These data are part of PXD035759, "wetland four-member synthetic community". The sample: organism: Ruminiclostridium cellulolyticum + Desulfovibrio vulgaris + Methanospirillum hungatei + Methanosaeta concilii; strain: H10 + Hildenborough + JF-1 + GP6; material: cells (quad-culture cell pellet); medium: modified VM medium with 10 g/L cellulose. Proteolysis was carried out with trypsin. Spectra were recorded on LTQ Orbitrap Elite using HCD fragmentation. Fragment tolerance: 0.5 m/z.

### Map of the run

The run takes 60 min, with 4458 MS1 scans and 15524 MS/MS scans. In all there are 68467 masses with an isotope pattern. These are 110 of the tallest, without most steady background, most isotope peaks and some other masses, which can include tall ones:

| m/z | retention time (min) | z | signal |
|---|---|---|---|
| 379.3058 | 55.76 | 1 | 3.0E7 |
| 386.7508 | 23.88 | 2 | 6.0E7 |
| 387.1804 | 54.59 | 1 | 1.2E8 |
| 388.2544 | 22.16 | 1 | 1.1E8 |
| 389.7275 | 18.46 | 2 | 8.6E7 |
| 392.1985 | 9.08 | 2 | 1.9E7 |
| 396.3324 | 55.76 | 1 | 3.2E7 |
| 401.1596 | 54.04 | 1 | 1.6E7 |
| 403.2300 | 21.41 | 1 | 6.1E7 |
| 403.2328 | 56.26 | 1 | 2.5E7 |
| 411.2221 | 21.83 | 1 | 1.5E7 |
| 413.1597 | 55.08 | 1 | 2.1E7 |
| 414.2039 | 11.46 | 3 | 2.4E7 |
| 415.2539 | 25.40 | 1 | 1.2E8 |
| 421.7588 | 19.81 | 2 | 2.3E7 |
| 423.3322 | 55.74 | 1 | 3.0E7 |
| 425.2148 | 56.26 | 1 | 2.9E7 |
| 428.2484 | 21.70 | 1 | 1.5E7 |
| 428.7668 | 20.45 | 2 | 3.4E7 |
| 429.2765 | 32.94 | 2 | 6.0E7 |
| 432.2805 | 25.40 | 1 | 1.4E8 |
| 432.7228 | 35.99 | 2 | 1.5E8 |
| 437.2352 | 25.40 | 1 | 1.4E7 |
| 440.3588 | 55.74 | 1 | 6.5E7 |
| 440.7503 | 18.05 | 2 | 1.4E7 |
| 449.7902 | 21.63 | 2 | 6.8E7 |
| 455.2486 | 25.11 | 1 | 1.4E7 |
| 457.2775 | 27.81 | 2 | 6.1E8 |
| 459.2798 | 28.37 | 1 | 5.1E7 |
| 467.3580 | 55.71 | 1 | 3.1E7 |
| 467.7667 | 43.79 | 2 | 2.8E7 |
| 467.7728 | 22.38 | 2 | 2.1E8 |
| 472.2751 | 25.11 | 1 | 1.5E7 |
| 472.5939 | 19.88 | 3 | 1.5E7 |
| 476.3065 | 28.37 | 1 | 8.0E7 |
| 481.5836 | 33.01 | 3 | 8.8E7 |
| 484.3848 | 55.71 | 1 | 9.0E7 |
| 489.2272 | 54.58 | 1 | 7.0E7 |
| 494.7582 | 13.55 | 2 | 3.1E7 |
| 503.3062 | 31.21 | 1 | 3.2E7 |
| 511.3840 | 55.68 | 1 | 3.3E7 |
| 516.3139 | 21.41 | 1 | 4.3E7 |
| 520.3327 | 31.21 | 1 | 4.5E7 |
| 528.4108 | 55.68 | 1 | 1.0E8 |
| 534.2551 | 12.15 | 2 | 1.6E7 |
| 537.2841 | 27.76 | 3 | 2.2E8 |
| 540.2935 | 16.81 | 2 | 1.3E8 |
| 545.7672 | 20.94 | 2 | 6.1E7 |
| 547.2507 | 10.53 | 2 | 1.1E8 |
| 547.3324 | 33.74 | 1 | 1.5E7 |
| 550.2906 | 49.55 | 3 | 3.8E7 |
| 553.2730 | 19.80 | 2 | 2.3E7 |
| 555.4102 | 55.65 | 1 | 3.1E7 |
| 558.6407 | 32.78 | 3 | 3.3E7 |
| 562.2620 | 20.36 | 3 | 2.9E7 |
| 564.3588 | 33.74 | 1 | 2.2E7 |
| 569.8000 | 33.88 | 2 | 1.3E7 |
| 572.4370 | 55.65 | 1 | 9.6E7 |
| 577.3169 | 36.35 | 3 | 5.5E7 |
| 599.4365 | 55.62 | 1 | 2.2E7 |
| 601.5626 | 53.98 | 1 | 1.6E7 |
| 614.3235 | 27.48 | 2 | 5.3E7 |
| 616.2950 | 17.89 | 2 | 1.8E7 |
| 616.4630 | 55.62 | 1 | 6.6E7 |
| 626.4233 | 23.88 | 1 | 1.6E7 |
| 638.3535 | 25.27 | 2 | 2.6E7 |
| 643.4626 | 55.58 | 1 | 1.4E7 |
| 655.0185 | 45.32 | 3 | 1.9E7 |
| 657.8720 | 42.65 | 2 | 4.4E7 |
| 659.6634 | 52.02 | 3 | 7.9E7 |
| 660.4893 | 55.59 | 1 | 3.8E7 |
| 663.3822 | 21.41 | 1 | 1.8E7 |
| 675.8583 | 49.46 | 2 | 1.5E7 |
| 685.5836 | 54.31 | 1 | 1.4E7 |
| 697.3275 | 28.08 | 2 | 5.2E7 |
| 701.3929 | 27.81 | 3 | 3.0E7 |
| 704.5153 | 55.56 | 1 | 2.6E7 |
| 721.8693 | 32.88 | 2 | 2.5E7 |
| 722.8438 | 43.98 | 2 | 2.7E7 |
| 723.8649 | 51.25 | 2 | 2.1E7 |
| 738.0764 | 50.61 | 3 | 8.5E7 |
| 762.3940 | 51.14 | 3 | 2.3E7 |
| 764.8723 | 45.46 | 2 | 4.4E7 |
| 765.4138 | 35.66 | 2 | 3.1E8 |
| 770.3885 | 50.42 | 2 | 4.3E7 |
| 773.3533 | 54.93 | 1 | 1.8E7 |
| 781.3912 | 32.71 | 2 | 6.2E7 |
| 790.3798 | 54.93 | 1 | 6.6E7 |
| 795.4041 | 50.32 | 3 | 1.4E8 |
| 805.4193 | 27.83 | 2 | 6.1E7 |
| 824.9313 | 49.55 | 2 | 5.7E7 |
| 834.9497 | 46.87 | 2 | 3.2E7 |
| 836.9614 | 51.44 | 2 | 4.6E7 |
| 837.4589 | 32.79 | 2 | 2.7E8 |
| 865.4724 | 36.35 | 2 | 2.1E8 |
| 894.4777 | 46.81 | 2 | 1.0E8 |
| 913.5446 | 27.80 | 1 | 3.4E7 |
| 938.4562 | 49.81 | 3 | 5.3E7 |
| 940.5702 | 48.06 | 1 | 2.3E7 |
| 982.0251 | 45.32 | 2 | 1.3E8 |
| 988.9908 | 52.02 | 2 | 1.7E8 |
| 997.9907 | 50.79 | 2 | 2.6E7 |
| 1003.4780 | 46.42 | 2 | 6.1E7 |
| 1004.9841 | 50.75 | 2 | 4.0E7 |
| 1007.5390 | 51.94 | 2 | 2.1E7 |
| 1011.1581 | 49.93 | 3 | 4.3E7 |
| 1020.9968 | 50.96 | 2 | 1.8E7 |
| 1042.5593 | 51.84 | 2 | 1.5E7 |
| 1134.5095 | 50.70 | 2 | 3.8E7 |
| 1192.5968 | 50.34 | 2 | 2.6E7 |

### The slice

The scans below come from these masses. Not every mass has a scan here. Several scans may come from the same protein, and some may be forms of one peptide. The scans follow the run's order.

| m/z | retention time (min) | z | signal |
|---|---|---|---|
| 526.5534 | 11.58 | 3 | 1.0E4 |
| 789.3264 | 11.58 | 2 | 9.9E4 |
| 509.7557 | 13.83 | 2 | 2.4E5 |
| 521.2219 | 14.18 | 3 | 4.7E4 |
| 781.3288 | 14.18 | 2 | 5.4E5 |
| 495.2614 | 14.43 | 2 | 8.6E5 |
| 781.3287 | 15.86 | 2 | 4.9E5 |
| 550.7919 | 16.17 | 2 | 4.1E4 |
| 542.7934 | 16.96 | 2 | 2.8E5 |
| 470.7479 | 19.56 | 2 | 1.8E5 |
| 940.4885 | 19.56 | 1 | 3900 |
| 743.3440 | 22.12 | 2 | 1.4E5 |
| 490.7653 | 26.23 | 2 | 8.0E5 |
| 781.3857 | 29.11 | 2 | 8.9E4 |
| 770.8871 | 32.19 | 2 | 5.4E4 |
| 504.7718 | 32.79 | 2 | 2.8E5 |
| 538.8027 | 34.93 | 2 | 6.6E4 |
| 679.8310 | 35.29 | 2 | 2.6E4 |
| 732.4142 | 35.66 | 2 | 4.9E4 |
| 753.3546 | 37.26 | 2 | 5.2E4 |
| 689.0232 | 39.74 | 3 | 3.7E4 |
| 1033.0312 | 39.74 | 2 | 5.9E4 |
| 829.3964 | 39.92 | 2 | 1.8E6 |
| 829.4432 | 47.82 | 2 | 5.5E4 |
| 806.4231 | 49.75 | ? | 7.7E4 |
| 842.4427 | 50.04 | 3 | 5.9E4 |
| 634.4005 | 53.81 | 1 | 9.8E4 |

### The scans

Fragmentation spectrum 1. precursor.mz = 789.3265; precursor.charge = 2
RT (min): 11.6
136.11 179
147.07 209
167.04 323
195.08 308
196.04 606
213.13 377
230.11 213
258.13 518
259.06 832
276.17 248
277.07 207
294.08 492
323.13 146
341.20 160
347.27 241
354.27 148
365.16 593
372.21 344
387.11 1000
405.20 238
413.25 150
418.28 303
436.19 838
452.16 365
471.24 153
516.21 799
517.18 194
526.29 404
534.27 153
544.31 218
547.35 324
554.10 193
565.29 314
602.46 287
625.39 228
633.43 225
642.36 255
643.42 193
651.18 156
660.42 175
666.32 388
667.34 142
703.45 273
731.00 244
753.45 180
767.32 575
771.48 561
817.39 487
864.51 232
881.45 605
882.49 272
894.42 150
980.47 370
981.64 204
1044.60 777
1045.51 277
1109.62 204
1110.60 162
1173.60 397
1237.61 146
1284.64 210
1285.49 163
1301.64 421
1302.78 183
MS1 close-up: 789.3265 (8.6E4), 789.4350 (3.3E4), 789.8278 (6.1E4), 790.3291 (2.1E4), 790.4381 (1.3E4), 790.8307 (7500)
Peptide call: EM[Oxidation]QEYNTTEAAM[Oxidation]K
Probability: 99%
Lower-ranked matches: none found
From: Uncharacterized protein (Ccel_1698, B8I2Q6)
Fragment ions:
imm(Y) 136.11
y1 147.07
b2-H2O 259.06
y2-H2O 276.17
y2 294.08
y3-H2O 347.27
y3 365.16
b3-H2O 387.11
b3 405.20
y4-H2O 418.28
y4 436.19
b4-H2O 516.21
b4 534.27
y5 565.29
y6 666.32
y6 iso1 667.34
y7 767.32
y8 881.45
y8 iso1 882.49
b7-H2O 894.42
y9 1044.60
y9 iso1 1045.51
y10 1173.60
b11 or y11-NH3 1284.64
y11 1301.64
y11 iso1 1302.78

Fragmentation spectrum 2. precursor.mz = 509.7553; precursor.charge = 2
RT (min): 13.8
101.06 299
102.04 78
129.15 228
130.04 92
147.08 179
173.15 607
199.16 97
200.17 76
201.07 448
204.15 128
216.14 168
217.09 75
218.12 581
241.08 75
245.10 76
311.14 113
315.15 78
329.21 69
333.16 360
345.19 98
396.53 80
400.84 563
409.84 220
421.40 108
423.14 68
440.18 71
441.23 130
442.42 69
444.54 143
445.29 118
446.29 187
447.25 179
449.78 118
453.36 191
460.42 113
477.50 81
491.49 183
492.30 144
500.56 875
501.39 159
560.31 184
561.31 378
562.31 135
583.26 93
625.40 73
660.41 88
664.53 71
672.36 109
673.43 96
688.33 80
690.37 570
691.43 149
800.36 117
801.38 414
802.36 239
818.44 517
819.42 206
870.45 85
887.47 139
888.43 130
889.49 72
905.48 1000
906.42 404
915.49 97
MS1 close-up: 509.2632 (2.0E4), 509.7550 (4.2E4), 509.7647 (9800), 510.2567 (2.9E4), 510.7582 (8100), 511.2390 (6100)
Peptide call: LSQEDIDAK
Probability: 99%
Lower-ranked matches: none found
From: Chaperone protein DnaK (dnaK, F4BZ87, Methanothrix soehngenii)
Fragment ions:
y1-H2O 129.15
y1 147.08
a2 173.15
b2 201.07
y2 218.12
b3-H2O 311.14
y3-H2O 315.15
b3 329.21
y3 333.16
y7++ 409.84
b4-H2O 440.18
b4-NH3 441.23
y4 446.29
y8++ 453.36
parent-H2O++ 500.56
y5 561.31
y5 iso1 562.31
y6-H2O 672.36
y6 690.37
y6 iso1 691.43
y7-H2O 800.36
b7 801.38
b7 iso1 802.36
y7 818.44
y7 iso1 819.42
y8-H2O 887.47
y8 905.48
y8 iso1 906.42

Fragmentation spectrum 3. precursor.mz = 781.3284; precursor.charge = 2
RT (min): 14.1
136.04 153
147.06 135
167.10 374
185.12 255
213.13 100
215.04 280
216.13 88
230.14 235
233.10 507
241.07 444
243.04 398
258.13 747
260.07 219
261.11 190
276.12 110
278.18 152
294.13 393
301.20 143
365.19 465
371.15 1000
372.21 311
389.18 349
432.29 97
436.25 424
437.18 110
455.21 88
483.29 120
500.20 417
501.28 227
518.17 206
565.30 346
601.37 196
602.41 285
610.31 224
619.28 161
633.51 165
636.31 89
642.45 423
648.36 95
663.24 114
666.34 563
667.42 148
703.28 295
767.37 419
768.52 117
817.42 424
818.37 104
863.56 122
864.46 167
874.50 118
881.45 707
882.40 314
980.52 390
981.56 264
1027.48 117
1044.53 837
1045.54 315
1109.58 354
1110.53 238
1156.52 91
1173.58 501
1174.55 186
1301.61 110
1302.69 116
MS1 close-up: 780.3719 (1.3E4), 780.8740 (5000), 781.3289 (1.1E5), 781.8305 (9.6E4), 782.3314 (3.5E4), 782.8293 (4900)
Relative to scan 1, this peptide measures about 16.00 Da lighter. Recurring here: that scan's y4, y5, y6, y7, y8, y9, y10 and y11. Shifted by that mass: that scan's b3 to 389.18, b4 to 518.17.
Peptide call: EMQEYNTTEAAM[Oxidation]K
Probability: 99%
Lower-ranked matches: none found
From: Uncharacterized protein (Ccel_1698, B8I2Q6)
Fragment ions:
imm(Y) 136.04
y1 147.06
a2 233.10
b2-H2O 243.04
b2 261.11
y2-H2O 276.12
y2 294.13
y3 365.19
b3-H2O 371.15
b3-H2O iso1 372.21
b3 389.18
y4 436.25
y4 iso1 437.18
b4-H2O 500.20
b4 518.17
y5 565.30
y6-H2O 648.36
b5-H2O 663.24
y6 666.34
y6 iso1 667.42
y7 767.37
y7 iso1 768.52
y8-NH3 864.46
y8 881.45
y8 iso1 882.40
y9-NH3 1027.48
y9 1044.53
y9 iso1 1045.54
y10-NH3 1156.52
y10 1173.58
y10 iso1 1174.55
y11 1301.61

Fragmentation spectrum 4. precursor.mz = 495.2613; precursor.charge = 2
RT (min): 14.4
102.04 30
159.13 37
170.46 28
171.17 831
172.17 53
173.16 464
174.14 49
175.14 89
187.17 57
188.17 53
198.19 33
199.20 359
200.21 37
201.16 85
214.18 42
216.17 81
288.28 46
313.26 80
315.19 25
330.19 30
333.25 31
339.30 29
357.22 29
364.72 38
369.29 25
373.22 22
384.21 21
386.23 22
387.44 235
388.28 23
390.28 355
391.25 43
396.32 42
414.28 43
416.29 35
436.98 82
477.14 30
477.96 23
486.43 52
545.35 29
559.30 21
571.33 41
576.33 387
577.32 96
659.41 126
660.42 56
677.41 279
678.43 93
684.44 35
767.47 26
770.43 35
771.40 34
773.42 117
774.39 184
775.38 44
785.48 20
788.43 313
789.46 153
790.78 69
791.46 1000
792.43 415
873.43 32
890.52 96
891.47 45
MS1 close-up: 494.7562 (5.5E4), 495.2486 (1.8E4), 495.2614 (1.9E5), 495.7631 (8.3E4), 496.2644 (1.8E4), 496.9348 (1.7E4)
Peptide call: VVNTWGSAR
Probability: 99%
Lower-ranked matches: none found
From: cellulase (Ccel_0735, B8I7V7)
Fragment ions:
imm(W) 159.13
a2 171.17
y1 175.14
b2 199.20
b3 313.26
y3-H2O 315.19
y3 333.25
y6++ 339.30
y4-NH3 373.22
y7-H2O++ 387.44
y4 390.28
y4 iso1 391.25
b4 414.28
y8-H2O++ 436.98
y5-NH3 559.30
y5 576.33
y5 iso1 577.32
y6-H2O 659.41
y6 677.41
y6 iso1 678.43
y7-H2O 773.42
y7-NH3 774.39
y7-NH3 iso1 775.38
y7 791.46
y7 iso1 792.43
y8-NH3 873.43
y8 890.52
y8 iso1 891.47

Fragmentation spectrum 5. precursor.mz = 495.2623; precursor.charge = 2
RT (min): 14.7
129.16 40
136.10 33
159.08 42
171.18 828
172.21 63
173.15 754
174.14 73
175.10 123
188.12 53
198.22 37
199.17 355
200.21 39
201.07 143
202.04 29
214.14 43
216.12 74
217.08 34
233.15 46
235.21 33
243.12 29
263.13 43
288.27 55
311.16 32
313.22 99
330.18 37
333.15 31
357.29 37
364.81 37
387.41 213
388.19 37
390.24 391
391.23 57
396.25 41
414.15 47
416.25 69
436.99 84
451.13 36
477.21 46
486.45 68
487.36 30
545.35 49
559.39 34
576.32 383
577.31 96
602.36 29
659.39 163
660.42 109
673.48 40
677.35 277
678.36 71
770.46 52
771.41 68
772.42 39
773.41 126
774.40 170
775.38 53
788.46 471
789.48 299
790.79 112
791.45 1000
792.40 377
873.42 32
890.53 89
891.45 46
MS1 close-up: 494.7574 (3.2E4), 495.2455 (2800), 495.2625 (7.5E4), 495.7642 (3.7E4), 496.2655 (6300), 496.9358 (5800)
Same precursor as scan 4 and at about the same time. Recurring here: scan 4's b3, y1, y3, y4, y5, y6, y7 and y8.
Peptide call: VVNTWGSAR
Probability: 99%
Lower-ranked matches: none found
From: cellulase (Ccel_0735, B8I7V7)
Fragment ions:
imm(W) 159.08
a2 171.18
y1 175.10
b2 199.17
b3 313.22
y3 333.15
y7-H2O++ 387.41
y4 390.24
y4 iso1 391.23
y8-H2O++ 436.99
y5 576.32
y5 iso1 577.31
y6-H2O 659.39
y6 677.35
y6 iso1 678.36
y7-H2O 773.41
y7-NH3 774.40
y7-NH3 iso1 775.38
y7 791.45
y7 iso1 792.40
y8-NH3 873.42
y8 890.53
y8 iso1 891.45

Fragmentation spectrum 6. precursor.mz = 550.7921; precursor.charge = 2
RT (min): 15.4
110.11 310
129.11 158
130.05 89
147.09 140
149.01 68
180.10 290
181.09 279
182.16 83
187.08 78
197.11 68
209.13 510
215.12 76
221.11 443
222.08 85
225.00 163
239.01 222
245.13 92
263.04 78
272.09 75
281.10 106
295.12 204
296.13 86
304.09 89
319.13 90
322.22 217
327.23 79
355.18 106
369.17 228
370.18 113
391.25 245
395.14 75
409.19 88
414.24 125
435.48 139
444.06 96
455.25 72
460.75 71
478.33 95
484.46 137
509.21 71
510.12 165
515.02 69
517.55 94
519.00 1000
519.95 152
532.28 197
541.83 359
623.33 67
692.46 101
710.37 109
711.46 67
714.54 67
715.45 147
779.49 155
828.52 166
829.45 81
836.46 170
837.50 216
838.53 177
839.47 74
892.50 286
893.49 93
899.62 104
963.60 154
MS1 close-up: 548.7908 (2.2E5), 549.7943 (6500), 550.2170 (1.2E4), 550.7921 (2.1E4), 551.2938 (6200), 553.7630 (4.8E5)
Peptide call: HAISTISPM[Oxidation]K
Probability: 99%
Lower-ranked matches: none found
From: RNA-binding protein Hfq (hfq, B8I2Q2)
Fragment ions:
y1-H2O 129.11
y1 147.09
b2 209.13
b3 322.22
y3 or b4-H2O 391.25
b4 409.19
y4 478.33
parent-H2O++ 541.83
b6 623.33
y6 or b7-H2O 692.46
b7 710.37
y7 779.49
y8 892.50
y8 iso1 893.49
y9 963.60

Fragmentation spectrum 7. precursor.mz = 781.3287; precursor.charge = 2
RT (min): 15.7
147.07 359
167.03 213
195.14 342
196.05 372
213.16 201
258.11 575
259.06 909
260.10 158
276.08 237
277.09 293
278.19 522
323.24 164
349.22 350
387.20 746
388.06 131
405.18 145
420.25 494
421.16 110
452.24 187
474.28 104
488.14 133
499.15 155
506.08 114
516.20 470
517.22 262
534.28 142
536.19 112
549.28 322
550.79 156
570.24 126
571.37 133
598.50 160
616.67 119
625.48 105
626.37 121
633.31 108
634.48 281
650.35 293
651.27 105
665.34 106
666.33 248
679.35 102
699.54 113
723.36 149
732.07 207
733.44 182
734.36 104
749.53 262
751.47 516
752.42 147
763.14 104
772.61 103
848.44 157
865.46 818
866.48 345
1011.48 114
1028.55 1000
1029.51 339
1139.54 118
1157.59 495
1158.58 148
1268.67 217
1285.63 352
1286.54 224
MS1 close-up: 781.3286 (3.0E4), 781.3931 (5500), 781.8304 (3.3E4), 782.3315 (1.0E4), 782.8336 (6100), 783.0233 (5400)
Relative to scan 1, this peptide measures about 16.00 Da lighter. Shared peaks include scan 1's b3, b4 and y1. Shifted by that mass: scan 1's y2 to 278.19, y3 to 349.22, y4 to 420.25, y5 to 549.28, y6 to 650.35.
Peptide call: EM[Oxidation]QEYNTTEAAMK
Probability: 99%
Lower-ranked matches: none found
From: Uncharacterized protein (Ccel_1698, B8I2Q6)
Fragment ions:
y1 147.07
b2-H2O 259.06
b2 277.09
y2 278.19
y3 349.22
b3-H2O 387.20
b3 405.18
y4 420.25
y4 iso1 421.16
b4-H2O 516.20
b4 534.28
y5 549.28
y6-NH3 633.31
y6 650.35
y6 iso1 651.27
b5-H2O 679.35
y7 751.47
y7 iso1 752.42
parent-H2O++ 772.61
y8-NH3 848.44
y8 865.46
y8 iso1 866.48
y9-NH3 1011.48
y9 1028.55
y9 iso1 1029.51
y10-H2O 1139.54
y10 1157.59
y10 iso1 1158.58
y11 1285.63
y11 iso1 1286.54

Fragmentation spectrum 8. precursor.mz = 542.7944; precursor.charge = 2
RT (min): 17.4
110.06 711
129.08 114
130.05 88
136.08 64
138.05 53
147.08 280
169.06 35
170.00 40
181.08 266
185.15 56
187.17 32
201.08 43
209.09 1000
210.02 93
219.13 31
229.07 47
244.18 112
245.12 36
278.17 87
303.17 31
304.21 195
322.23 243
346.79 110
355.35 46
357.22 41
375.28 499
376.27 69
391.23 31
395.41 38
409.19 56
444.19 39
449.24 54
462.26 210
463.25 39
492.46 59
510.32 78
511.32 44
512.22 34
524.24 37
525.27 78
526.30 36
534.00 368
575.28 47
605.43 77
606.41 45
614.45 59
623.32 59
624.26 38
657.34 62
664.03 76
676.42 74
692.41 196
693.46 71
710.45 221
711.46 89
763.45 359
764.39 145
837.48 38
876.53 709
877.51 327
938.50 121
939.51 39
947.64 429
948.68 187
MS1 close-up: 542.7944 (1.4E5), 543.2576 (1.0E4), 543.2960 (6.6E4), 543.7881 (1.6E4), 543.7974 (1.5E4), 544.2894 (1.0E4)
Compared with scan 6, this peptide measures about 16.00 Da lighter. The peaks in common include that scan's b2, b3, b4, b6, b7 and y1. Moved by the same mass: scan 6's y4 to 462.26, y7 to 763.45, y8 to 876.53, y9 to 947.64.
Peptide call: HAISTISPMK
Probability: 99%
Lower-ranked matches: none found
From: RNA-binding protein Hfq (hfq, B8I2Q2)
Fragment ions:
y1-H2O 129.08
y1 147.08
a2 181.08
b2 209.09
y2 278.17
b3-H2O 304.21
b3 322.23
y3-H2O 357.22
y3 375.28
y3 iso1 376.27
b4-H2O 391.23
b4 409.19
y4-H2O 444.19
y4 462.26
y4 iso1 463.25
b5 510.32
parent-H2O++ 534.00
y5 575.28
b6-H2O 605.43
b6 623.32
y6 676.42
b7-H2O 692.41
b7-H2O iso1 693.46
b7 710.45
b7 iso1 711.46
y7 763.45
y7 iso1 764.39
y8 876.53
y8 iso1 877.51
b9 938.50
b9 iso1 939.51
y9 947.64
y9 iso1 948.68

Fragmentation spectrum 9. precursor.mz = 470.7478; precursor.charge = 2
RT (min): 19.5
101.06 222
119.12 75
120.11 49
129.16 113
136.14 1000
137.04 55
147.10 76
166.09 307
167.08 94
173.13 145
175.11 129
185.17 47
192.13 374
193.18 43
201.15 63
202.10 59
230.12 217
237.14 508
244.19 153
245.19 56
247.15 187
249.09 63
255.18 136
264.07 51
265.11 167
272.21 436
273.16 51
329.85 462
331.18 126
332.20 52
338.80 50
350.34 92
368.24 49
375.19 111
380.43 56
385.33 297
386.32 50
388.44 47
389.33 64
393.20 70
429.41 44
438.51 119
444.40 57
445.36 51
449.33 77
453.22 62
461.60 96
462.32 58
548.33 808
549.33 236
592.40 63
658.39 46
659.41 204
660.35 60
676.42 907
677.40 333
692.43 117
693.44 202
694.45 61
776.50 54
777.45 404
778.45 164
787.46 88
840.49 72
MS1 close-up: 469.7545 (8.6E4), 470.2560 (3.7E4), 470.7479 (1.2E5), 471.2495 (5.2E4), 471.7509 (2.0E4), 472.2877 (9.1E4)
Peptide call: YTQYLPR
Probability: 99%
Lower-ranked matches: none found
From: Phage tail protein (Ccel_1514, B8I240)
Fragment ions:
y1 175.11
a2 237.14
b2-H2O 247.15
y2-NH3 255.18
b2 265.11
y2 272.21
y5++ 338.80
y3-NH3 368.24
b3-H2O 375.19
y3 385.33
y3 iso1 386.32
y6++ 389.33
b3 393.20
parent-H2O++ 461.60
y4 548.33
y4 iso1 549.33
y5-H2O 658.39
y5-NH3 659.41
y5-NH3 iso1 660.35
y5 676.42
y5 iso1 677.40
y6 777.45
y6 iso1 778.45

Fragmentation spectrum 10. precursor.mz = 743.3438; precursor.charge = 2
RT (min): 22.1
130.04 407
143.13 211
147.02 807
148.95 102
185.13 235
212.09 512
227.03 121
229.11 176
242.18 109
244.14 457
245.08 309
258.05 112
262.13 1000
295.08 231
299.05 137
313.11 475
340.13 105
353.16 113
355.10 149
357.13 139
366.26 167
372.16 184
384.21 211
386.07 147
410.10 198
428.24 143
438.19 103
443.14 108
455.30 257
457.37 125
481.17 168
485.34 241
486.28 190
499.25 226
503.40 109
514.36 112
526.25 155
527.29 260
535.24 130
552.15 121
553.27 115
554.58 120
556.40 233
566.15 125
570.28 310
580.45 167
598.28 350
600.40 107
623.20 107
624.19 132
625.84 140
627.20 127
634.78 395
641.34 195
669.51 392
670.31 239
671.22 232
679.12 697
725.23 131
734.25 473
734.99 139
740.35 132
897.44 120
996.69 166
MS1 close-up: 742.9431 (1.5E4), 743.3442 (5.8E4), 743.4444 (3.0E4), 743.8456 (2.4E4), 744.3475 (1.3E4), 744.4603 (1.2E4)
Peptide call: VDPNTAAANEQLDQ
Probability: 99%
Lower-ranked matches: none found
From: FG-GAP repeat protein (DVU_3190, Q725K4, Nitratidesulfovibrio vulgaris)
Fragment ions:
y1-NH3 130.04
y1 147.02
y2 262.13
a5 499.25
y4 503.40
b5 527.29
a6 570.28
b6 598.28
a7 641.34
parent-H2O++ 734.25
b8 740.35

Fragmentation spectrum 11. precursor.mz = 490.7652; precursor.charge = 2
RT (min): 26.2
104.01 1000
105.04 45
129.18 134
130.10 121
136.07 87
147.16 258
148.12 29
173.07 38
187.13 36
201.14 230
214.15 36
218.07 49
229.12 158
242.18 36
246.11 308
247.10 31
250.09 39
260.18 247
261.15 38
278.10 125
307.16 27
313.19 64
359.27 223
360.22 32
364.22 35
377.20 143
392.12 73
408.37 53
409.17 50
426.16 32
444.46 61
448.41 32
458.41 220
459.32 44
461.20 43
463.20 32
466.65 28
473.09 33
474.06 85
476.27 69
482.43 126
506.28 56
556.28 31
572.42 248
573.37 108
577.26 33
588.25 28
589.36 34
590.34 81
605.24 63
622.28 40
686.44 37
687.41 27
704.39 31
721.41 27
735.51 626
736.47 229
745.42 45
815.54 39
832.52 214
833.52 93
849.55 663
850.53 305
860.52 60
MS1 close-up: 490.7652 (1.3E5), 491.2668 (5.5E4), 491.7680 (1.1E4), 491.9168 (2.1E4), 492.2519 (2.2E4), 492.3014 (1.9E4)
Peptide call: MNYNVVLK
Probability: 99%
Lower-ranked matches: none found
From: Transcriptional regulator, MerR family (Ccel_2638, B8I6X2)
Fragment ions:
y1-H2O 129.18
imm(Y) 136.07
y1 147.16
a2 218.07
b2-NH3 229.12
y2-H2O 242.18
b2 246.11
y2 260.18
y3 359.27
y3 iso1 360.22
b3-NH3 392.12
y4 458.41
y4 iso1 459.32
b4-NH3 506.28
y5 572.42
y5 iso1 573.37
b5-NH3 605.24
b5 622.28
b6-NH3 704.39
b6 721.41
y6 735.51
y6 iso1 736.47
y7-NH3 832.52
y7-NH3 iso1 833.52
y7 849.55
y7 iso1 850.53

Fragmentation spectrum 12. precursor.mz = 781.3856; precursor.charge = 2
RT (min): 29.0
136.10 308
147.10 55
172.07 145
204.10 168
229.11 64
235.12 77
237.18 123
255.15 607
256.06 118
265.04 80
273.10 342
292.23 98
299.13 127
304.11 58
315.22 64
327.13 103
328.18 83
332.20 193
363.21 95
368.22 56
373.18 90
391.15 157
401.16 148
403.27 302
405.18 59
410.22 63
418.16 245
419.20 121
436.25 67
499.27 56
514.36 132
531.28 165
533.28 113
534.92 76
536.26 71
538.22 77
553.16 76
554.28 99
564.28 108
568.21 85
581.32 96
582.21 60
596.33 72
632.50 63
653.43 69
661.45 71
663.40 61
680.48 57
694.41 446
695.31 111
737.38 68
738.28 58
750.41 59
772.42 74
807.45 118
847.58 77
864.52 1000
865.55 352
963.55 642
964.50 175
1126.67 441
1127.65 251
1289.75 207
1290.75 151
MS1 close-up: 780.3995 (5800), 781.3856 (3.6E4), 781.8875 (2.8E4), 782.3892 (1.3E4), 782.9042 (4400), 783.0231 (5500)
Peptide call: NGTYYVGIYQAQGK
Probability: 99%
Lower-ranked matches: none found
From: cellulase (Ccel_1233, B8I0L4)
Fragment ions:
imm(Y) 136.10
y1 147.10
b2 172.07
y2 204.10
b3-H2O 255.15
b3 273.10
y3-NH3 315.22
y3 332.20
y4 403.27
b4-H2O 418.16
b4 436.25
y5-NH3 514.36
y5 531.28
y10++ 564.28
b5-H2O 581.32
y6 694.41
y6 iso1 695.31
b7-H2O 737.38
parent-H2O++ 772.42
y7 807.45
y8-NH3 847.58
y8 864.52
y8 iso1 865.55
y9 963.55
y9 iso1 964.50
y10 1126.67
y10 iso1 1127.65
y11 1289.75
y11 iso1 1290.75

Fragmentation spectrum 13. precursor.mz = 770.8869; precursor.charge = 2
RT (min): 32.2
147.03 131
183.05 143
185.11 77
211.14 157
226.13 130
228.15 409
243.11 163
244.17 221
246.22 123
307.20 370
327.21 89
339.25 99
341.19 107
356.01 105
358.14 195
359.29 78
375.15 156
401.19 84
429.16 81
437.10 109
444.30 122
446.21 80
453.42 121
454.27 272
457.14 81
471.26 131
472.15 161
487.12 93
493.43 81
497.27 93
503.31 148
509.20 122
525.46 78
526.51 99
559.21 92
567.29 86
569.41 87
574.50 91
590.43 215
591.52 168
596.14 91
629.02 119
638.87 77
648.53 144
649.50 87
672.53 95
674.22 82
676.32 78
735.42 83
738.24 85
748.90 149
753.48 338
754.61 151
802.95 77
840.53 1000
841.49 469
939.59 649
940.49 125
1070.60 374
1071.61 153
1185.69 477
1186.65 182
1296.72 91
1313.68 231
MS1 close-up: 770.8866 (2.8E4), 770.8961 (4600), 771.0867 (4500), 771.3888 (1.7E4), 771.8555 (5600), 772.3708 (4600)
Peptide call: LNQDMVSYSGSIVK
Probability: 99%
Lower-ranked matches: none found
From: cellulase (Ccel_1231, B8I0L2)
Fragment ions:
y1 147.03
b2-NH3 211.14
b2 228.15
y2 246.22
b3-NH3 339.25
y3 359.29
y4 446.21
b4-NH3 454.27
b4 471.26
y5 503.31
y6 590.43
y7-H2O 735.42
y7 753.48
y7 iso1 754.61
y8 840.53
y8 iso1 841.49
y9 939.59
y9 iso1 940.49
y10 1070.60
y10 iso1 1071.61
y11 1185.69
y11 iso1 1186.65
y12-NH3 1296.72
y12 1313.68

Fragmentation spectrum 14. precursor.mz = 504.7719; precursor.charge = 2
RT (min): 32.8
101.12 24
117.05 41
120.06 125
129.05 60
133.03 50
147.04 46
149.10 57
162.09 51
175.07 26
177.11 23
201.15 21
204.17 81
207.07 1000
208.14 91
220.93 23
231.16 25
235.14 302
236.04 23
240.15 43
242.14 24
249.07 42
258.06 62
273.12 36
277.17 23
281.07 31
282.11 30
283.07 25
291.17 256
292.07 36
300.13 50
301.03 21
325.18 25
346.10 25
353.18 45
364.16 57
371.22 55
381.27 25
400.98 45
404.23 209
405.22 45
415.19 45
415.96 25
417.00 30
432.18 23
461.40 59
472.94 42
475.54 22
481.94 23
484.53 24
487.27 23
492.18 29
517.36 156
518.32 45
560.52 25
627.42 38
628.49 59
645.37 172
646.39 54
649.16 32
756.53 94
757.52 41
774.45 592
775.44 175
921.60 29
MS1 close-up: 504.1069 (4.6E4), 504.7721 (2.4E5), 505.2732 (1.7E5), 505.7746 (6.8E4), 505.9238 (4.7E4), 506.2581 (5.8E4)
Peptide call: SFEQILSGK
Probability: 99%
Lower-ranked matches: none found
From: Phage tail protein (Ccel_1514, B8I240)
Fragment ions:
imm(F) 120.06
y1 147.04
y2 204.17
a2 207.07
b2 235.14
y3-H2O 273.12
y3 291.17
b3-H2O 346.10
b3 364.16
y4 404.23
y4 iso1 405.22
b4 492.18
y5 517.36
y5 iso1 518.32
y6-H2O 627.42
y6 645.37
y6 iso1 646.39
y7-H2O 756.53
y7 774.45
y7 iso1 775.44
y8 921.60

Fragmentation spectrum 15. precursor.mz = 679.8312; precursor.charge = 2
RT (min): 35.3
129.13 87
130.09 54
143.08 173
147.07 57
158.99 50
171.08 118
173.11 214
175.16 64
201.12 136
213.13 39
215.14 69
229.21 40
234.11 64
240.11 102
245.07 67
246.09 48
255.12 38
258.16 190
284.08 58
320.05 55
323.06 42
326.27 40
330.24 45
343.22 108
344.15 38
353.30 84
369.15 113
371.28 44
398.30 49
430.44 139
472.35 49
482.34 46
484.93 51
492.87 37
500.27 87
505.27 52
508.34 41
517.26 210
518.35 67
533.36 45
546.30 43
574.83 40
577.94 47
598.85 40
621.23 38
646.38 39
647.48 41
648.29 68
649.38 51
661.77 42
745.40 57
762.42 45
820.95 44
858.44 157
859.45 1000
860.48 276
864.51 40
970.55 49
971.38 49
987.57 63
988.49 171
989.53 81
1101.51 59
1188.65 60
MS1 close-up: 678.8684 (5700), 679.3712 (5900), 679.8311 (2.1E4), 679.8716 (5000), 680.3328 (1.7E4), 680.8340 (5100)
Peptide call: GISIEPNMPGMGR
Probability: 99%
Lower-ranked matches: none found
From: FG-GAP repeat protein (DVU_3190, Q725K4, Nitratidesulfovibrio vulgaris)
Fragment ions:
a2 143.08
b2 171.08
y1 175.16
y2-NH3 215.14
b3-H2O 240.11
b3 258.16
a4 343.22
b4-H2O 353.30
b4 371.28
y8++ 430.44
a5 472.35
b5-H2O 482.34
b5 500.27
y5 517.26
y5 iso1 518.35
y6 648.29
y7-NH3 745.40
y7 762.42
y8 859.45
y8 iso1 860.48
y9-NH3 971.38
y9 988.49
y9 iso1 989.53
y10 1101.51
y11 1188.65

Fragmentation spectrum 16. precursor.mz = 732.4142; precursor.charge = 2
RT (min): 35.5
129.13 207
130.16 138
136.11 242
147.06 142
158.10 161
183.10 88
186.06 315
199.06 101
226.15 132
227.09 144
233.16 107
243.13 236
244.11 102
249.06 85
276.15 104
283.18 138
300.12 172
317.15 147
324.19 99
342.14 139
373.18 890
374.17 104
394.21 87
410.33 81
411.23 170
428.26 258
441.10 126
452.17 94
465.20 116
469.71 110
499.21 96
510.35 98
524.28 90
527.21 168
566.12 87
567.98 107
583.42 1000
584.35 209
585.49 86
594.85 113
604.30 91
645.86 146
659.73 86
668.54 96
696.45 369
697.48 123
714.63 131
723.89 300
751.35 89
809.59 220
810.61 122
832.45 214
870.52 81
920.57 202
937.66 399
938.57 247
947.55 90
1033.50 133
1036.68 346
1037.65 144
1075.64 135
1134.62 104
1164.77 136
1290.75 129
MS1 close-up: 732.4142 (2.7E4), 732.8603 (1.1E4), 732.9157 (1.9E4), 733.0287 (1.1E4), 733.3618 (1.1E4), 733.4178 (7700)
Peptide call: NANQVQILPLPEK
Probability: 99%
Lower-ranked matches: none found
From: Phage tail protein (Ccel_1514, B8I240)
Fragment ions:
y1-H2O 129.13
y1 147.06
a2 158.10
b2 186.06
y2 276.15
b3-NH3 283.18
b3 300.12
y3 373.18
y3 iso1 374.17
b4-H2O 410.33
b4-NH3 411.23
b4 428.26
a5 499.21
b5-NH3 510.35
b5 527.21
y5 583.42
y5 iso1 584.35
y6 696.45
y6 iso1 697.48
b7-NH3 751.35
y7 809.59
y7 iso1 810.61
y8-NH3 920.57
y8 937.66
y8 iso1 938.57
y9 1036.68
y9 iso1 1037.65
y10 1164.77

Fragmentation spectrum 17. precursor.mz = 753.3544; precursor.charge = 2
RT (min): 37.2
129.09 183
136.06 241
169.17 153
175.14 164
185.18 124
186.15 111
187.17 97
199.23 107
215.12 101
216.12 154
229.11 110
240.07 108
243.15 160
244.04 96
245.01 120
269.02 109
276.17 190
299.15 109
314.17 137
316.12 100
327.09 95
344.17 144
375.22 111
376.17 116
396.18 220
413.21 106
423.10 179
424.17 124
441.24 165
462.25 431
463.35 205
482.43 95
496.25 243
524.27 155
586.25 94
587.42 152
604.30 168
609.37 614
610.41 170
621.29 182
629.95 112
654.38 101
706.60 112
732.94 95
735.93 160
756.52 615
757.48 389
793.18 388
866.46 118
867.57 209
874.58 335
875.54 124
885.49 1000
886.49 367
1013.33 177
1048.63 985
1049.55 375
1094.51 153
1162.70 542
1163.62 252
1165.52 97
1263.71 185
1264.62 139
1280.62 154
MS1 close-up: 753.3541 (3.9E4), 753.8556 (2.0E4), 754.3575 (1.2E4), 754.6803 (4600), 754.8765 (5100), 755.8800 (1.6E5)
Peptide call: AGNTNYEFFSVTR
Probability: 99%
Lower-ranked matches: none found
From: NUDIX hydrolase (Ccel_0179, B8I4L3)
Fragment ions:
b2 129.09
imm(Y) 136.06
y1 175.14
a3 215.12
b3 243.15
y2 276.17
a4 316.12
b4-NH3 327.09
b4 344.17
y3 375.22
b5-NH3 441.24
y4 462.25
b6-NH3 604.30
y5 609.37
y5 iso1 610.41
b6 621.29
y6 756.52
y6 iso1 757.48
y7 885.49
y7 iso1 886.49
y8 1048.63
y8 iso1 1049.55
y9 1162.70
y9 iso1 1163.62
y10 1263.71
y10 iso1 1264.62

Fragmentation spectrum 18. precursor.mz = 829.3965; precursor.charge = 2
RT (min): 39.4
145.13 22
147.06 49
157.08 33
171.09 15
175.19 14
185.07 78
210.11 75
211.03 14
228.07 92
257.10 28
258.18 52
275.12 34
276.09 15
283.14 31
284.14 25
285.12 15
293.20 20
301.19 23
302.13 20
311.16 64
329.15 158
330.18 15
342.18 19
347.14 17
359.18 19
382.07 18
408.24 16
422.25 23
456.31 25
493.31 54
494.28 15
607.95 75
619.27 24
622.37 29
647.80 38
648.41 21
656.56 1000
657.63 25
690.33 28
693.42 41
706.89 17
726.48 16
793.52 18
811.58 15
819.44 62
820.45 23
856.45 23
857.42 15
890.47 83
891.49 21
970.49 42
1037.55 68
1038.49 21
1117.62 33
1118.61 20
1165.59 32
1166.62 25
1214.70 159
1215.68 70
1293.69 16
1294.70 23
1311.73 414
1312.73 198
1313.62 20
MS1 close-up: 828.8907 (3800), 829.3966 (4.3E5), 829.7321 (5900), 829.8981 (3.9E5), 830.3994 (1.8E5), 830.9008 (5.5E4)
Peptide call: GSTTPPFNYAEAFQK
Probability: 99%
Lower-ranked matches: none found
From: cellulase (Ccel_0735, B8I7V7)
Fragment ions:
b2 145.13
y1 147.06
b3-H2O 228.07
y2-NH3 258.18
y2 275.12
b4-H2O 329.15
y3 422.25
y4 493.31
y4 iso1 494.28
y10++ 607.95
y5 622.37
y11++ 656.56
y6 693.42
y7 856.45
y7 iso1 857.42
y8 970.49
y9 1117.62
y9 iso1 1118.61
b11 1165.59
b11 iso1 1166.62
y10 1214.70
y10 iso1 1215.68
y11-H2O 1293.69
y11-NH3 1294.70
y11 1311.73
y11 iso1 1312.73

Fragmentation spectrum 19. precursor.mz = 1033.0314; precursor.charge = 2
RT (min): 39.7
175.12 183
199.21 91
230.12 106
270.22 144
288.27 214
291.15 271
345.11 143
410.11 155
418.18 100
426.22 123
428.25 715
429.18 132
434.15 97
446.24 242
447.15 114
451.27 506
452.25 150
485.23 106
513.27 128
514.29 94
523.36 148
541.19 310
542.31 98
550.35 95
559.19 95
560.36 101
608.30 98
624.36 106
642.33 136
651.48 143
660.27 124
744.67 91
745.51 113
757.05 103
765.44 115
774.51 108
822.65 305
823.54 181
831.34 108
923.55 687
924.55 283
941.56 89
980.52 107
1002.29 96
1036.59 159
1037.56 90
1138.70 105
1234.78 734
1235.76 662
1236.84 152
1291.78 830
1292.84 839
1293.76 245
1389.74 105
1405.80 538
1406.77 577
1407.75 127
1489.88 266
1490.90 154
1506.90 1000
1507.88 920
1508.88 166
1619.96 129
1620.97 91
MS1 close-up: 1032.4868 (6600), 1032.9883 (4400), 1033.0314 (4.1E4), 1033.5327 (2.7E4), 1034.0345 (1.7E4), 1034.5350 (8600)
Peptide call: DTAGTITNGPTLTGNTVYLR
Probability: 99%
Lower-ranked matches: none found
From: cellulase (Ccel_1233, B8I0L4)
Fragment ions:
y1 175.12
b2-H2O 199.21
b3-H2O or y2-H2O 270.22
y2 or b3 288.27
b4 345.11
a5 418.18
b5-H2O 428.25
b5-H2O iso1 429.18
b5 446.24
y3 451.27
y3 iso1 452.25
b6-H2O 541.19
b6-H2O iso1 542.31
y4 550.35
b6 559.19
b7-H2O 642.33
y5 651.48
b7 660.27
y6 765.44
b8 774.51
y7 822.65
y7 iso1 823.54
b9 831.34
y8 923.55
y8 iso1 924.55
y9 1036.59
y9 iso1 1037.56
y11 1234.78
y11 iso1 1235.76
y12 1291.78
y12 iso1 1292.84
y13 1405.80
y13 iso1 1406.77
y14 1506.90
y14 iso1 1507.88
y15 1619.96
y15 iso1 1620.97

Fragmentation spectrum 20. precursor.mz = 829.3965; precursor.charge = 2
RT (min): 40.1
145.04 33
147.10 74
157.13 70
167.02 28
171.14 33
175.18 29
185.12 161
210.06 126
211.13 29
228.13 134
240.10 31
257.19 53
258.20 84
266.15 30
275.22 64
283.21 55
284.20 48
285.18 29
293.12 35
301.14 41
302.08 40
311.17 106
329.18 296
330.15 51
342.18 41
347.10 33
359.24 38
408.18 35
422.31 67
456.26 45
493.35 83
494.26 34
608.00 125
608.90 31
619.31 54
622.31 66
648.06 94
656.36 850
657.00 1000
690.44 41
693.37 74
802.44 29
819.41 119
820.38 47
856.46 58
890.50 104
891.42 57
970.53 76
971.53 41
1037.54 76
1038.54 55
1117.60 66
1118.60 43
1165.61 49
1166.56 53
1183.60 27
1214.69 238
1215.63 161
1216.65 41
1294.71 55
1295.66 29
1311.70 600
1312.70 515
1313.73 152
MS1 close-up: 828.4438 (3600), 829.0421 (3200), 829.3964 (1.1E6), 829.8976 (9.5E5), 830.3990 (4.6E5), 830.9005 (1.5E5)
Same precursor as scan 18. Recurring here: that scan's y6, y7, y8, y9, y10, y10++, y11 and y11++.
Peptide call: GSTTPPFNYAEAFQK
Probability: 99%
Lower-ranked matches: none found
From: cellulase (Ccel_0735, B8I7V7)
Fragment ions:
b2 145.04
y1 147.10
b3-H2O 228.13
y2-H2O 257.19
y2-NH3 258.20
y2 275.22
b4-H2O 329.18
b4 347.10
y3 422.31
y4 493.35
y4 iso1 494.26
y10++ 608.00
y5 622.31
y11++ 656.36
y6 693.37
b8 802.44
y7 856.46
y8 970.53
y8 iso1 971.53
y9 1117.60
y9 iso1 1118.60
b11 1165.61
y10 1214.69
y10 iso1 1215.63
y11-NH3 1294.71
y11-NH3 iso1 1295.66
y11 1311.70
y11 iso1 1312.70

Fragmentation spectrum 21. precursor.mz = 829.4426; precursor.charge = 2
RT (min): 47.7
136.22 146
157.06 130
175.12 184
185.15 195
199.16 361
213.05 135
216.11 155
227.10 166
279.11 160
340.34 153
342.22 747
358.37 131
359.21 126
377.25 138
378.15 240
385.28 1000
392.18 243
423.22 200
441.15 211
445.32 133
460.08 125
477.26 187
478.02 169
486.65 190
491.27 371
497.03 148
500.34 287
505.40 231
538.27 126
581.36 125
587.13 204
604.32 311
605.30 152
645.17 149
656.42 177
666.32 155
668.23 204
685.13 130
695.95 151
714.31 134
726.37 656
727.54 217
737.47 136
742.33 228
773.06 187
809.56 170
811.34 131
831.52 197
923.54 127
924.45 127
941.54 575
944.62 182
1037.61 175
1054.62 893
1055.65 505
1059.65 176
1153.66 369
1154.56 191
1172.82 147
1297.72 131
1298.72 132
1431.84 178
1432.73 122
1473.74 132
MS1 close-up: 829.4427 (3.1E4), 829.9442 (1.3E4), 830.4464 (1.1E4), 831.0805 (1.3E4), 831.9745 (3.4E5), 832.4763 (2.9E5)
Peptide call: LLDYVINTPEDPLR
Probability: 99%
Lower-ranked matches: none found
From: 4-O-beta-D-mannosyl-D-glucose phosphorylase (Ccel_3003, B8I8W5)
Fragment ions:
imm(Y) 136.22
y1-H2O 157.06
y1 175.12
a2 199.16
b2 227.10
b3 342.22
y3 385.28
a4 477.26
y4 500.34
b4 505.40
b5 604.32
b5 iso1 605.30
y6 726.37
y6 iso1 727.54
y13++ 773.06
b7 831.52
y8-H2O 923.54
y8 941.54
y9-NH3 1037.61
y9 1054.62
y9 iso1 1055.65
y10 1153.66
y10 iso1 1154.56
y11-H2O 1298.72
y12 1431.84
y12 iso1 1432.73

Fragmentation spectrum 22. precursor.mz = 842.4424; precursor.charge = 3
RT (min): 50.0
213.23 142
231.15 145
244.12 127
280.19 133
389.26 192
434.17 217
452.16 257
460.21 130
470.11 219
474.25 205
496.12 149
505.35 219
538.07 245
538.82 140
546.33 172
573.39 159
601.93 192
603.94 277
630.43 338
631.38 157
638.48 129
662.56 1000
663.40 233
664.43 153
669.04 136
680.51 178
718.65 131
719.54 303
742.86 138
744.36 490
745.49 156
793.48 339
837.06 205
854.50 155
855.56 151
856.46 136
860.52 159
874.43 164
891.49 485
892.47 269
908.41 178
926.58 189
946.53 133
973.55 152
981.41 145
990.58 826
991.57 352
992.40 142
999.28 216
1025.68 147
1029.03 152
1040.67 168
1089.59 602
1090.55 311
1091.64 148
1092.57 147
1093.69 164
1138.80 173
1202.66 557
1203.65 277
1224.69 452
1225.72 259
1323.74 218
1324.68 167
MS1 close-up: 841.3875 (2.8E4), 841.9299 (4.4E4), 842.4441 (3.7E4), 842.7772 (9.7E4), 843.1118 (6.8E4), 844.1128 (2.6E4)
Peptide call: EPVGSPILDTTNVLVVM[Oxidation]NGPSLEK
Probability: 98%
Lower-ranked matches: none found
From: Pyruvate ferredoxin/flavodoxin oxidoreductase (Ccel_0556, B8I6P6)
Fragment ions:
y3 389.26
b5-H2O 452.16
y5 573.39
y11++ 601.93
b12-H2O++ 603.94
y6 630.43
y6 iso1 631.38
b13++ 662.56
b7 680.51
y7 744.36
y7 iso1 745.49
b8 793.48
y8-NH3 874.43
y8 891.49
y8 iso1 892.47
b9 908.41
y9-NH3 973.55
y9 990.58
y9 iso1 991.57
b20++ 1025.68
y10 1089.59
y10 iso1 1090.55
y11 1202.66
y11 iso1 1203.65
b12 1224.69
b12 iso1 1225.72
b13 1323.74
b13 iso1 1324.68

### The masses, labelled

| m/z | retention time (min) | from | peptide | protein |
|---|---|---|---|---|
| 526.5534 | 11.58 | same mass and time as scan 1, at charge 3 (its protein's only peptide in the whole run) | EM[Oxidation]QEYNTTEAAM[Oxidation]K | Uncharacterized protein (B8I2Q6) (rests on one peptide) |
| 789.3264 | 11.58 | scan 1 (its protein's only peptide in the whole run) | EM[Oxidation]QEYNTTEAAM[Oxidation]K | Uncharacterized protein (B8I2Q6) (rests on one peptide) |
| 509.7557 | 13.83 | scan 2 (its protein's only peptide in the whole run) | LSQEDIDAK | dnaK (rests on one peptide) |
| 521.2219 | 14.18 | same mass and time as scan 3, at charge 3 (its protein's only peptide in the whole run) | EMQEYNTTEAAM[Oxidation]K | Uncharacterized protein (B8I2Q6) (rests on one peptide) |
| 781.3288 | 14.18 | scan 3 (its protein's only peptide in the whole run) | EMQEYNTTEAAM[Oxidation]K | Uncharacterized protein (B8I2Q6) (rests on one peptide) |
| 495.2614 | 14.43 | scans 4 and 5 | VVNTWGSAR | cellulase (B8I7V7) |
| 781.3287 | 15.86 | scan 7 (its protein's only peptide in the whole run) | EM[Oxidation]QEYNTTEAAMK | Uncharacterized protein (B8I2Q6) (rests on one peptide) |
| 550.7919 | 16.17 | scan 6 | HAISTISPM[Oxidation]K | hfq |
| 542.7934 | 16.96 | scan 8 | HAISTISPMK | hfq |
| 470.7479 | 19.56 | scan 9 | YTQYLPR | Phage tail protein (B8I240) |
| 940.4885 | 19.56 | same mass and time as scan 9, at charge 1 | YTQYLPR | Phage tail protein (B8I240) |
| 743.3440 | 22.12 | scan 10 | VDPNTAAANEQLDQ | FG-GAP repeat protein (Q725K4) |
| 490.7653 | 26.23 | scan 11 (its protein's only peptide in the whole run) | MNYNVVLK | Transcriptional regulator, MerR family (B8I6X2) (rests on one peptide) |
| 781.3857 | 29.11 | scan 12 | NGTYYVGIYQAQGK | cellulase (B8I0L4) |
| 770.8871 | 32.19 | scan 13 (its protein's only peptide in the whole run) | LNQDMVSYSGSIVK | cellulase (B8I0L2) (rests on one peptide) |
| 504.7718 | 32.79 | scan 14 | SFEQILSGK | Phage tail protein (B8I240) |
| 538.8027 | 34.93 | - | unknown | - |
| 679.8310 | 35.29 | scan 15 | GISIEPNMPGMGR | FG-GAP repeat protein (Q725K4) |
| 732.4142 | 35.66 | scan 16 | NANQVQILPLPEK | Phage tail protein (B8I240) |
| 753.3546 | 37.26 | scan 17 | AGNTNYEFFSVTR | NUDIX hydrolase (B8I4L3) |
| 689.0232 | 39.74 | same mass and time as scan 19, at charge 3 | DTAGTITNGPTLTGNTVYLR | cellulase (B8I0L4) |
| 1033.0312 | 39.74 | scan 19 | DTAGTITNGPTLTGNTVYLR | cellulase (B8I0L4) |
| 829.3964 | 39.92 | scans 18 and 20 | GSTTPPFNYAEAFQK | cellulase (B8I7V7) |
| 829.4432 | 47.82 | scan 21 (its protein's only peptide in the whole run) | LLDYVINTPEDPLR | 4-O-beta-D-mannosyl-D-glucose phosphorylase (B8I8W5) (rests on one peptide) |
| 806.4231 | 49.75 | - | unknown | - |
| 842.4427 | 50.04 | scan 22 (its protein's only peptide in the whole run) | EPVGSPILDTTNVLVVM[Oxidation]NGPSLEK | Pyruvate ferredoxin/flavodoxin oxidoreductase (B8I6P6) (rests on one peptide) |
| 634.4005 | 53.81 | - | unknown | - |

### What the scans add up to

- Scans 4, 5, 18 and 20: 2 peptides of cellulase (Ccel_0735, B8I7V7). These scans cover residues 32-46 and 388-396 of its 757 residues.
- Scans 9, 14 and 16: 3 peptides of Phage tail protein (Ccel_1514, B8I240). These scans cover residues 9-15, 34-42 and 99-111 of its 245 residues.
- Scans 10 and 15: 2 peptides of FG-GAP repeat protein (DVU_3190, Q725K4, Nitratidesulfovibrio vulgaris). These scans cover residues 409-421 and 542-555 of its 555 residues.
- Scans 12 and 19: 2 peptides of cellulase (Ccel_1233, B8I0L4). These scans cover residues 119-132 and 451-470 of its 746 residues.